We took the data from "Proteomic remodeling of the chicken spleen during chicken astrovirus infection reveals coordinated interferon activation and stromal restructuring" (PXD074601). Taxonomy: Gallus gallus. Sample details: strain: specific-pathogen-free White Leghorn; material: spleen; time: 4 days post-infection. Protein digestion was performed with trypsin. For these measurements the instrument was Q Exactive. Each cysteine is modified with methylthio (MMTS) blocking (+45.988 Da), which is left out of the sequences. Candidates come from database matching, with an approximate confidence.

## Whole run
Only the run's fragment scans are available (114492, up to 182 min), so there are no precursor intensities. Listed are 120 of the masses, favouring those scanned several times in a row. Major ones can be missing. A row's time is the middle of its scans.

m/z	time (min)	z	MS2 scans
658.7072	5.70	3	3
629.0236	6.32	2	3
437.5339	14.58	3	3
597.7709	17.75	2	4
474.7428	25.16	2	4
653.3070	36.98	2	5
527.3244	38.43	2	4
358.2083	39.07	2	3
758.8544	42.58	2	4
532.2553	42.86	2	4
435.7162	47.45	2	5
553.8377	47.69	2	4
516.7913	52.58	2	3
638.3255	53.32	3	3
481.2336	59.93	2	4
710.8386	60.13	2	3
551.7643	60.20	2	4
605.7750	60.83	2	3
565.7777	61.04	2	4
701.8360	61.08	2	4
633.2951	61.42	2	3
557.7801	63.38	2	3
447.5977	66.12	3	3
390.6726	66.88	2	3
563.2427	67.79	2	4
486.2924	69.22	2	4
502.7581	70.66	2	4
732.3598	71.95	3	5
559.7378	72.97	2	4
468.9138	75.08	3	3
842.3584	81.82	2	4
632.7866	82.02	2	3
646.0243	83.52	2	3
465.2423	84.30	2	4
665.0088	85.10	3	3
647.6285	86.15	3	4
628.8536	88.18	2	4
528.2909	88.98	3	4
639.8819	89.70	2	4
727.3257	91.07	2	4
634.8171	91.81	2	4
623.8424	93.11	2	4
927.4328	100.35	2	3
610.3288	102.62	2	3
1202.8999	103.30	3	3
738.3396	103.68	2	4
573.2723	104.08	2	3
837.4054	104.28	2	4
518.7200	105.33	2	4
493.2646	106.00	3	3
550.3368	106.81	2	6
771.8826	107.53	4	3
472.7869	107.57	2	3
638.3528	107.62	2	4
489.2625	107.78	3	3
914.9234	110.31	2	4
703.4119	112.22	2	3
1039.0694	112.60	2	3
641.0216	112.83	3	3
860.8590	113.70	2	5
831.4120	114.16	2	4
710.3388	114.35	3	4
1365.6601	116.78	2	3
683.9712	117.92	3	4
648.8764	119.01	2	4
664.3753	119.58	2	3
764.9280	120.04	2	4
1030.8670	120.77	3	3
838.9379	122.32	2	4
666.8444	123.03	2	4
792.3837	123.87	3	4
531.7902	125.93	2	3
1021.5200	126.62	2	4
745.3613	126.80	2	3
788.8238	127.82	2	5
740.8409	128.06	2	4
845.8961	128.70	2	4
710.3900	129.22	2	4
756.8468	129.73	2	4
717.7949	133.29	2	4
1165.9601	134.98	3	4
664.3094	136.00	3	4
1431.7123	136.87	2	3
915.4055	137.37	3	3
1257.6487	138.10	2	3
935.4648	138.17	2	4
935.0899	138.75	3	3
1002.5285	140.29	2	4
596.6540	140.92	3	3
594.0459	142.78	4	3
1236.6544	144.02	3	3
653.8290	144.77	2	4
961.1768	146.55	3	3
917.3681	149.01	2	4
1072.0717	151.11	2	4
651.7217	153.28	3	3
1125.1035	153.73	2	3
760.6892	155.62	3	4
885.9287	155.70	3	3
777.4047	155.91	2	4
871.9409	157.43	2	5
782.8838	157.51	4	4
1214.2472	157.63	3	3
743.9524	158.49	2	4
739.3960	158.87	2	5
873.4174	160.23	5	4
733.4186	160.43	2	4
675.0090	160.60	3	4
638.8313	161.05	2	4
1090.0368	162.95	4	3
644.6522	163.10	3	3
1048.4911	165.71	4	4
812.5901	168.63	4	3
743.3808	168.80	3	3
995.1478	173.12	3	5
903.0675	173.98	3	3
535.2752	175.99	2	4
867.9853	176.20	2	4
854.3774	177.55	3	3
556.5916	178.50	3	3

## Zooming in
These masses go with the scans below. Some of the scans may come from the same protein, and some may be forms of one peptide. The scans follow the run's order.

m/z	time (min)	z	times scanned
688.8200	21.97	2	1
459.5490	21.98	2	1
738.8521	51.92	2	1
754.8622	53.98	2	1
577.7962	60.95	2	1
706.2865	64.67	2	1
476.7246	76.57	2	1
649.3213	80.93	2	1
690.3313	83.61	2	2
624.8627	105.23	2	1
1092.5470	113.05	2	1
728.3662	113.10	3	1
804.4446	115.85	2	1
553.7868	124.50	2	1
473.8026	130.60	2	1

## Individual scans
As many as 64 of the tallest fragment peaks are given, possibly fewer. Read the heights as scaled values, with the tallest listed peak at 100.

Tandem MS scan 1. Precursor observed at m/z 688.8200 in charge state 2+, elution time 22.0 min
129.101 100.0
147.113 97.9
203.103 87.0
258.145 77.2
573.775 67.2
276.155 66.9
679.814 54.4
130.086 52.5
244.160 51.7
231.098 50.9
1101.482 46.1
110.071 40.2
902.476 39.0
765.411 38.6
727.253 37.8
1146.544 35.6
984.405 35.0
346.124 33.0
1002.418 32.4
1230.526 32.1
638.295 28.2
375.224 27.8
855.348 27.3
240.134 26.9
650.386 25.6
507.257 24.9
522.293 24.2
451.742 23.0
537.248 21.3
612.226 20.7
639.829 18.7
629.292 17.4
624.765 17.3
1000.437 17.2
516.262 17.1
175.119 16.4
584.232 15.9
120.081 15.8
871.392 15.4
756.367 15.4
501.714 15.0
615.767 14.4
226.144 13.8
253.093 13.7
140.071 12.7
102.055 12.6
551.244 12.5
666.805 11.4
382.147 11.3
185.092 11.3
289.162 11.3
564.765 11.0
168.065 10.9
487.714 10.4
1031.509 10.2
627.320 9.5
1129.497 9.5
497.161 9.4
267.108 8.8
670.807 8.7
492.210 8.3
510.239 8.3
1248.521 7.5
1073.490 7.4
Identified fragments: 147.113 y1, 276.155 y2, 375.224 y3, 522.293 y4, 650.386 y5, 765.411 y6, 902.476 y7, 451.742 y7²⁺, 1031.509 y8, 516.262 y8²⁺, 1146.544 y9, 573.775 y9²⁺, 638.295 y10²⁺, 231.098 b2, 346.124 b3, 612.226 b5, 727.253 b6, 855.348 b7, 1002.418 b8, 501.714 b8²⁺, 1101.482 b9, 551.244 b9²⁺, 1230.526 b10, 615.767 b10²⁺, 129.101 y1-H2O, 130.086 y1-NH3, 258.145 y2-H2O, 507.257 y8-H2O²⁺, 564.765 y9-H2O²⁺, 629.292 y10-H2O²⁺, 984.405 b8-H2O, 203.103 a2, 584.232 a5, 1073.490 a9, 679.814 precursor-H2O²⁺, 253.093 internal HD, 267.108 internal EH, 497.161 internal DEHD, 102.055 immonium E, 110.071 immonium H, 120.081 immonium F
Likeliest peptide: TEDEHDKFVEK
Certainty: 99%
From: Diaphanous related formin 2 (DIAPH2, A0A8V0Z4F8)

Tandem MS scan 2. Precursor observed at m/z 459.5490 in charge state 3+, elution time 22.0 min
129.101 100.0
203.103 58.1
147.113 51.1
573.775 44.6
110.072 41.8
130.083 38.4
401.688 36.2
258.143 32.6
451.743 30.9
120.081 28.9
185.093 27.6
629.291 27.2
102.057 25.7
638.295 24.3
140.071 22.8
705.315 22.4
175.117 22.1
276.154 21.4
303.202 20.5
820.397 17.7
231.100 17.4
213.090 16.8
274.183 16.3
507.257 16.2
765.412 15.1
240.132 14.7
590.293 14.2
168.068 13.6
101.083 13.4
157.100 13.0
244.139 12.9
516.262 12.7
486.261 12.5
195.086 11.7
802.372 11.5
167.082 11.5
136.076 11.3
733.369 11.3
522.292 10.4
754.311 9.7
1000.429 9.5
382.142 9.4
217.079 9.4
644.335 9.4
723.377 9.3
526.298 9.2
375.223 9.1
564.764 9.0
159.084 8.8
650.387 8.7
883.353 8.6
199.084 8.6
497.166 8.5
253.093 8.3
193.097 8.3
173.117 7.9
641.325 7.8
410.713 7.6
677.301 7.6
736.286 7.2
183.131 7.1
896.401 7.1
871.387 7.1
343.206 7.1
Same neutral mass as scan 1, in a different charge state and at about the same time. Recurring here: that scan's y3, y4, y5, y6, y7²⁺, y8²⁺, y9²⁺ and y10²⁺.
Identified fragments: 147.113 y1, 276.154 y2, 375.223 y3, 522.292 y4, 650.387 y5, 765.412 y6, 451.743 y7²⁺, 516.262 y8²⁺, 573.775 y9²⁺, 638.295 y10²⁺, 231.100 b2, 129.101 y1-H2O, 258.143 y2-H2O, 507.257 y8-H2O²⁺, 564.764 y9-H2O²⁺, 629.291 y10-H2O²⁺, 213.090 b2-H2O, 203.103 a2, 253.093 internal HD, 497.166 internal DEHD, 110.072 immonium H, 120.081 immonium F
Likeliest peptide: TEDEHDKFVEK
Certainty: 99%
From: Diaphanous related formin 2 (DIAPH2, A0A8V0Z4F8)

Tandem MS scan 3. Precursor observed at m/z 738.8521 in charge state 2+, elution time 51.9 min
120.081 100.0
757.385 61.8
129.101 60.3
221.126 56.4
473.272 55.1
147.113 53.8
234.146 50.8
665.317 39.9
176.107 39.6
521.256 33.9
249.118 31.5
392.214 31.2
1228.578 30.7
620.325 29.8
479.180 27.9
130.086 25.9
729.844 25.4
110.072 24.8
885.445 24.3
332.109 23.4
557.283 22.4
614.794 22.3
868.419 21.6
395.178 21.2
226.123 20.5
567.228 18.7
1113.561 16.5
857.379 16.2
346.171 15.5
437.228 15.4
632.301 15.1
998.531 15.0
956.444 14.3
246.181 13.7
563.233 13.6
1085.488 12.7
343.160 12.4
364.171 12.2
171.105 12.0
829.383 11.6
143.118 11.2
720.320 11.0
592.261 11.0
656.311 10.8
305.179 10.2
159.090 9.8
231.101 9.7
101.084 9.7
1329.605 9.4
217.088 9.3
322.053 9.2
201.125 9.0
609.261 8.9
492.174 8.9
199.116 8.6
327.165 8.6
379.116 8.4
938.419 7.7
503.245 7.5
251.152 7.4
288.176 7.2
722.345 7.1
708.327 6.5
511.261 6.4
Identified fragments: 147.113 y1, 234.146 y2, 305.179 y3, 392.214 y4, 521.256 y5, 620.325 y6, 757.385 y7, 885.445 y8, 998.531 y9, 1113.561 y10, 557.283 y10²⁺, 1228.578 y11, 614.794 y11²⁺, 665.317 y12²⁺, 479.180 b4, 592.261 b5, 720.320 b6, 857.379 b7, 956.444 b8, 1085.488 b9, 129.101 y1-H2O, 130.086 y1-NH3, 503.245 y5-H2O, 868.419 y8-NH3, 656.311 y12-H2O²⁺, 221.126 a2, 829.383 a7, 729.844 precursor-H2O²⁺, 332.109 internal TDD, 110.072 immonium H, 120.081 immonium F
Likeliest peptide: FTDDLQHVESASK
Certainty: 99%
From: Diaphanous related formin 2 (DIAPH2, A0A8V0Z4F8)

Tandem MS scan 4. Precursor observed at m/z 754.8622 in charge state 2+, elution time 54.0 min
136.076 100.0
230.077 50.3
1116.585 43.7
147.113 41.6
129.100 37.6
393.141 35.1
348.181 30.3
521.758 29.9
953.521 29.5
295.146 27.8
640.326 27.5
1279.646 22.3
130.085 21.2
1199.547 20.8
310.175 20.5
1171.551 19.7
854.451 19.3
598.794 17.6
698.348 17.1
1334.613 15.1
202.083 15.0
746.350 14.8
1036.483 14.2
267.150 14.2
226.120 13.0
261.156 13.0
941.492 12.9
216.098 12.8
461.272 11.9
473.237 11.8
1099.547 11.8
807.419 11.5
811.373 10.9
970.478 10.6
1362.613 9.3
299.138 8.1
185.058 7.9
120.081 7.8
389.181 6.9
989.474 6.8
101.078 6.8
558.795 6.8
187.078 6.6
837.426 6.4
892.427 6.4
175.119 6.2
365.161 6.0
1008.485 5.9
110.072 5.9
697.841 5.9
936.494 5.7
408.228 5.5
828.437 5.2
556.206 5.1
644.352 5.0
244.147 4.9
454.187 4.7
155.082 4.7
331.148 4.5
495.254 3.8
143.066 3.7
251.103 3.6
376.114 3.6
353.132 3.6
Identified fragments: 147.113 y1, 310.175 y2, 473.237 y3, 698.348 y5, 854.451 y6, 953.521 y7, 1116.585 y8, 558.795 y8²⁺, 1279.646 y9, 640.326 y9²⁺, 697.841 y10²⁺, 230.077 b2, 393.141 b3, 556.206 b4, 811.373 b6, 1036.483 b8, 1199.547 b9, 1362.613 b10, 130.085 y1-NH3, 837.426 y6-NH3, 936.494 y7-NH3, 1099.547 y8-NH3, 376.114 b3-NH3, 202.083 a2, 1008.485 a8, 1171.551 a9, 1334.613 a10, 746.350 precursor-NH3²⁺, 226.120 internal PQ, 389.181 internal PQY, 136.076 immonium Y
Likeliest peptide: NDYYVRPQYYK
Certainty: 99%
From: Diaphanous related formin 2 (DIAPH2, A0A8V0Z4F8)

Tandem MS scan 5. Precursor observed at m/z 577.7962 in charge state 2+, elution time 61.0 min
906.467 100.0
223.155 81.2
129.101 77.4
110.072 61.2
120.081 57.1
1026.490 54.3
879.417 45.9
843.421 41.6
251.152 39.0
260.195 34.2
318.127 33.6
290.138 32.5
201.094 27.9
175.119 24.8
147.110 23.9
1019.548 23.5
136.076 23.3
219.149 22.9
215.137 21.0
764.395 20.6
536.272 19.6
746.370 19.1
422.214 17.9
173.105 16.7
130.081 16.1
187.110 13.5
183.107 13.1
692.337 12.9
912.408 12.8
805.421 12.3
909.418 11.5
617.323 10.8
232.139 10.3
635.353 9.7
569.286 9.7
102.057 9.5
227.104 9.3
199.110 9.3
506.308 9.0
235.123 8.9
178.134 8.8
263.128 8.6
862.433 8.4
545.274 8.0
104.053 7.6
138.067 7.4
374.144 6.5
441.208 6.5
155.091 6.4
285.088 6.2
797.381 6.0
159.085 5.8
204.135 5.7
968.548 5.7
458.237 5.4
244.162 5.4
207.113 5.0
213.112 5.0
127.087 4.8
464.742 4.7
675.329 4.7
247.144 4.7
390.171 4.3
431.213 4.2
Identified fragments: 175.119 y1, 506.308 y4, 635.353 y5, 764.395 y6, 879.417 y7, 1026.490 y8, 431.213 y7-H2O²⁺, 390.171 b6-NH3²⁺, 569.286 precursor-NH3²⁺, 120.081 immonium F
Likeliest peptide: KFDEEFIAR
Certainty: 99%
From: Diaphanous related formin 2 (DIAPH2, A0A8V0Z4F8)

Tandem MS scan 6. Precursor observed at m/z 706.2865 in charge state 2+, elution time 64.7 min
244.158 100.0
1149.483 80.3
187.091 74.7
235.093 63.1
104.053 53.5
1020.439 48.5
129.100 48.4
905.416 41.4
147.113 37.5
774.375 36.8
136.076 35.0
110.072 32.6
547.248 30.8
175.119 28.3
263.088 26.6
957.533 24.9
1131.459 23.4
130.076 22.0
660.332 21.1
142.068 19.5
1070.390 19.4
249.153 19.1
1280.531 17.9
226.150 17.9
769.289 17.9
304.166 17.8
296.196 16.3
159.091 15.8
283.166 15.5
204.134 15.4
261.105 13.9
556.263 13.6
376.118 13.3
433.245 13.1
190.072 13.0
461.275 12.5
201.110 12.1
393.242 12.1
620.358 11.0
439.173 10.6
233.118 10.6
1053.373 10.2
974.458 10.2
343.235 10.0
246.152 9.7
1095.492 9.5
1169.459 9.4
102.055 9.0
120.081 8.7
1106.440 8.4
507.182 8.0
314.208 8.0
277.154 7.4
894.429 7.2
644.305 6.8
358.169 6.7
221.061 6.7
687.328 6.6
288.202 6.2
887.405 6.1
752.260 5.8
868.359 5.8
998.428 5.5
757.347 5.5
Identified fragments: 175.119 y1, 304.166 y2, 547.248 y4, 660.332 y5, 774.375 y6, 905.416 y7, 1020.439 y8, 1149.483 y9, 1280.531 y10, 263.088 b2, 757.347 y6-NH3, 887.405 y7-H2O, 235.093 a2, 376.118 internal MED, 102.055 immonium E, 104.053 immonium M
Likeliest peptide: MMEDMNLNEER
Certainty: 99%
From: Diaphanous related formin 2 (DIAPH2, A0A8V0Z4F8)

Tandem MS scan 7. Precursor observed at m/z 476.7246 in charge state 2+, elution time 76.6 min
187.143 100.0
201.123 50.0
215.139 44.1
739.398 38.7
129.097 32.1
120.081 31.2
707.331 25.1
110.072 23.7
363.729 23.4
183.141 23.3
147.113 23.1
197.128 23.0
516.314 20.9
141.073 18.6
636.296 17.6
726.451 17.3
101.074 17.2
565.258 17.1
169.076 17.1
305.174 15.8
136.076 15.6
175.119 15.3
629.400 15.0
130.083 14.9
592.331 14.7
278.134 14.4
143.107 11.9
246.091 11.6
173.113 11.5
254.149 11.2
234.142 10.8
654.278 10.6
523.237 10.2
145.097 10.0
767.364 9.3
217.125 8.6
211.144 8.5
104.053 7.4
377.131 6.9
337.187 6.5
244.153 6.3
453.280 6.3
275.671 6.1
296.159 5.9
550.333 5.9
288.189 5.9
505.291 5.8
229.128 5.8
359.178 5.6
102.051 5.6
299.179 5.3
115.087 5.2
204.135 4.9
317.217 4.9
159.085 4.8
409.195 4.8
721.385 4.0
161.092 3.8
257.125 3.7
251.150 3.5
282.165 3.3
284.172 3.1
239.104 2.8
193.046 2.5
Identified fragments: 147.113 y1, 409.195 y3, 523.237 y4, 654.278 y5, 767.364 y6, 104.053 immonium M
Likeliest peptide: ANLMNMMK
Certainty: 85%
From: RUN and FYVE domain-containing protein 1 (RUFY1, A0A8V0YJI6)

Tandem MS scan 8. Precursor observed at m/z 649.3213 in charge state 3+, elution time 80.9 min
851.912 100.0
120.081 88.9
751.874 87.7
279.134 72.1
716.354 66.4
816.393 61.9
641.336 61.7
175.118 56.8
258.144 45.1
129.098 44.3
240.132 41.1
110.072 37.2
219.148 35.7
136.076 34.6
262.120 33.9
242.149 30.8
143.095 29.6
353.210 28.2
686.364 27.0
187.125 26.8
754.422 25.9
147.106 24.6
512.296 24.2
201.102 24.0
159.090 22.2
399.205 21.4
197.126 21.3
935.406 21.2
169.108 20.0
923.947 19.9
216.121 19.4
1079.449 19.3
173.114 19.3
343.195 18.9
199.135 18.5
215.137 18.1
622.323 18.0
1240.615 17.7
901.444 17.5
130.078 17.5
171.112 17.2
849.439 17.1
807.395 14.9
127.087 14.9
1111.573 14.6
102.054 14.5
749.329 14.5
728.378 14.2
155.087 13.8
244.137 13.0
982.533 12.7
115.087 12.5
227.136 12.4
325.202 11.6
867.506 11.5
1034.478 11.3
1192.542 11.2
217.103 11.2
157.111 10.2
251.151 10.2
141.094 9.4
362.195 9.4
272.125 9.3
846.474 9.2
Identified fragments: 175.118 y1, 399.205 y3, 512.296 y4, 641.336 y5, 754.422 y6, 867.506 y7, 982.533 y8, 1111.573 y9, 1240.615 y10, 728.378 y12²⁺, 923.947 y15²⁺, 1079.449 b9, 1192.542 b10, 219.148 a2, 102.054 immonium E, 110.072 immonium H, 120.081 immonium F
Likeliest peptide: VFDESKEEDLIELSHR
Certainty: 99%
From: Diaphanous related formin 2 (DIAPH2, A0A8V0Z4F8)

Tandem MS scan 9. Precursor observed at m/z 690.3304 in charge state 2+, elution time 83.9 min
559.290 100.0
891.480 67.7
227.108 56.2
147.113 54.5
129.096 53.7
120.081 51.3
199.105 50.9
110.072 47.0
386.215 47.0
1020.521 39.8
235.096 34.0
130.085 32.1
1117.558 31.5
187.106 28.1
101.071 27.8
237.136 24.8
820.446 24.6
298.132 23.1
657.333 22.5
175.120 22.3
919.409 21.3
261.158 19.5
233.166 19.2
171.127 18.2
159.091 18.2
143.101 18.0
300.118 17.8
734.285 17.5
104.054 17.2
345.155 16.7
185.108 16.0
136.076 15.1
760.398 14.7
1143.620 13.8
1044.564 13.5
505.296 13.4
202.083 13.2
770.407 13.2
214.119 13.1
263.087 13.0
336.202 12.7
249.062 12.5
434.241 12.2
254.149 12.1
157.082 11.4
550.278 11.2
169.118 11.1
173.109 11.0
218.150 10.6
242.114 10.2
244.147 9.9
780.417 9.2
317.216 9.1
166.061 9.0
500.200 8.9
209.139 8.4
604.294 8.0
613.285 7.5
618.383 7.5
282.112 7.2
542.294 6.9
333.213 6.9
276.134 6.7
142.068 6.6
Identified fragments: 147.113 y1, 333.213 y3, 505.296 y5, 618.383 y6, 820.446 y8, 891.480 y9, 1020.521 y10, 1117.558 y11, 559.290 y11²⁺, 263.087 b2, 130.085 y1-NH3, 550.278 y11-H2O²⁺, 235.096 a2, 500.200 internal PEASD, 613.285 internal PEASDI
Likeliest peptide: LCPEASDIATSVK
Certainty: 99%
From: RUN and FYVE domain-containing protein 1 (RUFY1, A0A8V0YJI6)

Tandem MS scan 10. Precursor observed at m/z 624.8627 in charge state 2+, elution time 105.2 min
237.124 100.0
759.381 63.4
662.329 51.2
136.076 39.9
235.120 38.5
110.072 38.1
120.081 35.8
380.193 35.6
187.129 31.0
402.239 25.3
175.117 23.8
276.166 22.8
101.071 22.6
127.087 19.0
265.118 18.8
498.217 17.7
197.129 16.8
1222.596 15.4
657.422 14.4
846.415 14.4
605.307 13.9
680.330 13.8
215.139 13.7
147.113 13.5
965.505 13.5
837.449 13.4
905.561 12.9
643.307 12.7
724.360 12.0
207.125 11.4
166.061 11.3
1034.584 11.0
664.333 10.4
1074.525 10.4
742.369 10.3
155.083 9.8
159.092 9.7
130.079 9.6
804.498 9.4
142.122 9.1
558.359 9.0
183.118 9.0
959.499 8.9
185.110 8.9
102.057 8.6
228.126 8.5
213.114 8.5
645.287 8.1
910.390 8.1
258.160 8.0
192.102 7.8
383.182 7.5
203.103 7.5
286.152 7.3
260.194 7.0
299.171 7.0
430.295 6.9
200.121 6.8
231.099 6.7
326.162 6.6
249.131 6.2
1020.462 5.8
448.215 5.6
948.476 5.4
Identified fragments: 147.113 y1, 260.194 y2, 430.295 y4, 558.359 y5, 657.422 y6, 804.498 y7, 905.561 y8, 1034.584 y9, 215.139 b2, 197.129 b2-H2O, 101.071 immonium Q, 120.081 immonium F
Likeliest peptide: LTETFVQAVIK
Certainty: 90%
From: Diaphanous related formin 2 (DIAPH2, A0A8V0Z4F8)
Another precursor seems to contribute: VWQLYIGDTR, charge 2, m/z 625.83; its peaks: 175.117 y1, 276.166 y2, 286.152 b2, 448.215 y4, 724.360 y6, 837.449 y7, 965.505 y8

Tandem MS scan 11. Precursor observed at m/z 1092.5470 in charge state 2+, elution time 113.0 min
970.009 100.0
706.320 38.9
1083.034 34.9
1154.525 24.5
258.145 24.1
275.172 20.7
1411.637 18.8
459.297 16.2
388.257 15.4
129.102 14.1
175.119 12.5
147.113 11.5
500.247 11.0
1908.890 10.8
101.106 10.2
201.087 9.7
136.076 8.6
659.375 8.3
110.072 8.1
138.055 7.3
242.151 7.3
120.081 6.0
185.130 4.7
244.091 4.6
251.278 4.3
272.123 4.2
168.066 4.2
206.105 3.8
Identified fragments: 147.113 y1, 275.172 y2, 388.257 y3, 459.297 y4, 659.375 y6, 970.009 y17²⁺, 500.247 b4, 1154.525 b10, 1411.637 b12, 706.320 b12²⁺, 129.102 y1-H2O, 258.145 y2-NH3, 1083.034 precursor-H2O²⁺, 185.130 internal IA, 201.087 internal AE, 242.151 internal IQ, 244.091 internal DQ, 272.123 internal AEA
Likeliest peptide: EDVRPEEIADQELAEAIQK via the M+1 peak
Certainty: 99%
From: DNA damage inducible 1 homolog 2 (DDI2, A0A1D5NXK6)

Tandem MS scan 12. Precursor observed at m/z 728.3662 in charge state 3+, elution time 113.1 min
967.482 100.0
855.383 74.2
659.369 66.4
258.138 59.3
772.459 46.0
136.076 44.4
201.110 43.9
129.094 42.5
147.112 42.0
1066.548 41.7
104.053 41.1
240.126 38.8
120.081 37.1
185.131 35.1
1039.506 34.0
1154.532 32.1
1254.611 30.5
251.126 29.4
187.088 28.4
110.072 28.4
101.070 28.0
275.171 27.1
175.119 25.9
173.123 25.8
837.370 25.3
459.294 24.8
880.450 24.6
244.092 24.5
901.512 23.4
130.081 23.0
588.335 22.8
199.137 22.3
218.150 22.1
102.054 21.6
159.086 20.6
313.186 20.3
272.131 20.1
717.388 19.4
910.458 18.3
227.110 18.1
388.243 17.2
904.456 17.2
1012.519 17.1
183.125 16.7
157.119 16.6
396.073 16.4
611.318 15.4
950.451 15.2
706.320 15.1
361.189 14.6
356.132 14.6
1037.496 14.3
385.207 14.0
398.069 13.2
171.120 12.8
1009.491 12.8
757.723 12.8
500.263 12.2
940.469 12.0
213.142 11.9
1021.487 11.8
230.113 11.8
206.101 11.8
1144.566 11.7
Identified fragments: 147.112 y1, 275.171 y2, 459.294 y4, 588.335 y5, 659.369 y6, 772.459 y7, 901.512 y8, 855.383 b7, 1039.506 b9, 1154.532 b10, 706.320 b12²⁺, 1012.519 y9-NH3, 837.370 b7-H2O, 950.451 b8-H2O, 1021.487 b9-H2O, 102.054 a1, 313.186 internal AIQ, 385.207 internal LAEA, 101.070 immonium Q
Likeliest peptide: EDVRPEEIADQELAEAIQK
Certainty: 99%
From: DNA damage inducible 1 homolog 2 (DDI2, A0A1D5NXK6)

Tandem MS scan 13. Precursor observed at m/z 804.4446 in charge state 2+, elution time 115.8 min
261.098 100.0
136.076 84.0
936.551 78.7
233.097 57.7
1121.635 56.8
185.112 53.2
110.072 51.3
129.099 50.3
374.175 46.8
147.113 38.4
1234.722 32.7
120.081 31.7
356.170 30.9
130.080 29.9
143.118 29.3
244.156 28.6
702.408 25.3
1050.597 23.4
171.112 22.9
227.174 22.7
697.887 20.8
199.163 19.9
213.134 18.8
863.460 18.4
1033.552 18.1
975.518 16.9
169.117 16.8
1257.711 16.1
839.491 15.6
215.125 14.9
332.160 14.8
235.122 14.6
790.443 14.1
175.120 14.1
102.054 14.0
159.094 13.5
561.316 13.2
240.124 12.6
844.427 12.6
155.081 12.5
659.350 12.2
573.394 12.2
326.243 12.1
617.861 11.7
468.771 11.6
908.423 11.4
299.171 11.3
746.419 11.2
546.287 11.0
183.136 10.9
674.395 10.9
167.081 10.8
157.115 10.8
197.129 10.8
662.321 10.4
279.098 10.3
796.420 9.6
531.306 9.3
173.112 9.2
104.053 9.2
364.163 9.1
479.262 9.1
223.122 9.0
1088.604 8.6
Identified fragments: 147.113 y1, 573.394 y5, 839.491 y7, 936.551 y8, 468.771 y8²⁺, 1050.597 y9, 1121.635 y10, 561.316 y10²⁺, 1234.722 y11, 617.861 y11²⁺, 674.395 y12²⁺, 374.175 b3, 1033.552 y9-NH3, 356.170 b3-H2O, 102.054 a1, 233.097 a2, 299.171 internal LAN, 364.163 internal PHE, 104.053 immonium M, 110.072 immonium H
Likeliest peptide: EMLLANPHELSLLK
Certainty: 99%
From: DNA damage inducible 1 homolog 2 (DDI2, A0A1D5NXK6)

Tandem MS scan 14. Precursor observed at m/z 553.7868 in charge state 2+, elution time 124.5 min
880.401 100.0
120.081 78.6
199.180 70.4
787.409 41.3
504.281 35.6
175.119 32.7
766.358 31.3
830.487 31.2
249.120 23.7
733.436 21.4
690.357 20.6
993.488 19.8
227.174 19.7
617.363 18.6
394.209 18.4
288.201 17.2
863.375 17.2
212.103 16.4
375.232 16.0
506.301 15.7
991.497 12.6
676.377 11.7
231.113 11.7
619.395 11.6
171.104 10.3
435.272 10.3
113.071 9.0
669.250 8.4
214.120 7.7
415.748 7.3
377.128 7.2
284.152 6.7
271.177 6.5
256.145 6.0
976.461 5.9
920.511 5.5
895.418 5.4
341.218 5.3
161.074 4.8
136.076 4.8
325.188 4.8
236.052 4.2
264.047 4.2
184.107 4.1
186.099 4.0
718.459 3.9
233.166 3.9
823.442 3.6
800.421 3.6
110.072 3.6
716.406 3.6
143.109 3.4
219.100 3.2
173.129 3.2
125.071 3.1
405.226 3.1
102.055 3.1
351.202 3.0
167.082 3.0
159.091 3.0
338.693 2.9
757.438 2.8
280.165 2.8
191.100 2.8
Identified fragments: 175.119 y1, 288.201 y2, 375.232 y3, 504.281 y4, 617.363 y5, 766.358 y6, 880.401 y7, 993.488 y8, 227.174 b2, 341.218 b3, 271.177 y2-NH3, 863.375 y7-NH3, 976.461 y8-NH3, 199.180 a2, 236.052 internal NC-CO, 264.047 internal NC, 102.055 immonium E
Likeliest peptide: LLNCLESLR
Certainty: 99%
From: Diaphanous related formin 2 (DIAPH2, A0A8V0Z4F8)

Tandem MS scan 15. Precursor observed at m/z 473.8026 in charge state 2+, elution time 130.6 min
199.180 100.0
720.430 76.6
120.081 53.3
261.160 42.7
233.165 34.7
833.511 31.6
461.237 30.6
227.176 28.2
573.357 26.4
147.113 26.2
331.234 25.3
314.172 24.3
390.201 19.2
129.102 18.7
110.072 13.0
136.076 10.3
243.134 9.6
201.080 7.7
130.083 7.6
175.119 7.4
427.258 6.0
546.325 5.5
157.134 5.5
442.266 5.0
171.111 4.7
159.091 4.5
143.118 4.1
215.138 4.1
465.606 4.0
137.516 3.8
Identified fragments: 147.113 y1, 331.234 y3, 573.357 y5, 720.430 y6, 833.511 y7, 227.176 b2, 129.102 y1-H2O, 442.266 y4-H2O, 199.180 a2, 215.138 internal LE-CO, 233.165 internal LF-CO, 243.134 internal LE, 261.160 internal LF, 314.172 internal LEA, 390.201 internal FLE, 427.258 internal LEAL, 461.237 internal FLEA, 120.081 immonium F
Likeliest peptide: ILFLEALK
Certainty: 99%
From: Diaphanous related formin 2 (DIAPH2, A0A8V0Z4F8)

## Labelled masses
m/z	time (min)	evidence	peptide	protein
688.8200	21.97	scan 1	TEDEHDKFVEK	DIAPH2
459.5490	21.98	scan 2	TEDEHDKFVEK	DIAPH2
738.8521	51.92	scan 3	FTDDLQHVESASK	DIAPH2
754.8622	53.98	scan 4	NDYYVRPQYYK	DIAPH2
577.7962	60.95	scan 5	KFDEEFIAR	DIAPH2
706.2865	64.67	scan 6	MMEDMNLNEER	DIAPH2
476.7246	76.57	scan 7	ANLMNMMK	RUFY1
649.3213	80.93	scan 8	VFDESKEEDLIELSHR	DIAPH2
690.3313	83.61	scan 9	LCPEASDIATSVK	RUFY1
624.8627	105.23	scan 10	LTETFVQAVIK	DIAPH2
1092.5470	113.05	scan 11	EDVRPEEIADQELAEAIQK via the M+1 peak	DDI2
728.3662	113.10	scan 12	EDVRPEEIADQELAEAIQK	DDI2
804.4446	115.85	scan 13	EMLLANPHELSLLK	DDI2
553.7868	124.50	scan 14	LLNCLESLR	DIAPH2
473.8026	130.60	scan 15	ILFLEALK	DIAPH2

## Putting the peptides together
- Scans 1, 2, 3, 4, 5, 6, 8, 10, 14 and 15: 9 peptides of Diaphanous related formin 2 (DIAPH2, A0A8V0Z4F8). These scans cover residues 109-119, 175-183, 375-390, 443-453, 509-517, 907-917, 1058-1070, 1100-1110 and 1165-1172 of its 1264 residues.
- Scans 7 and 9: 2 peptides of RUN and FYVE domain-containing protein 1 (RUFY1, A0A8V0YJI6). These scans cover residues 99-106 and 168-180 of its 706 residues.
- Scans 11, 12 and 13: 2 peptides of DNA damage inducible 1 homolog 2 (DDI2, A0A1D5NXK6). These scans cover residues 138-151 and 369-387 of its 1017 residues.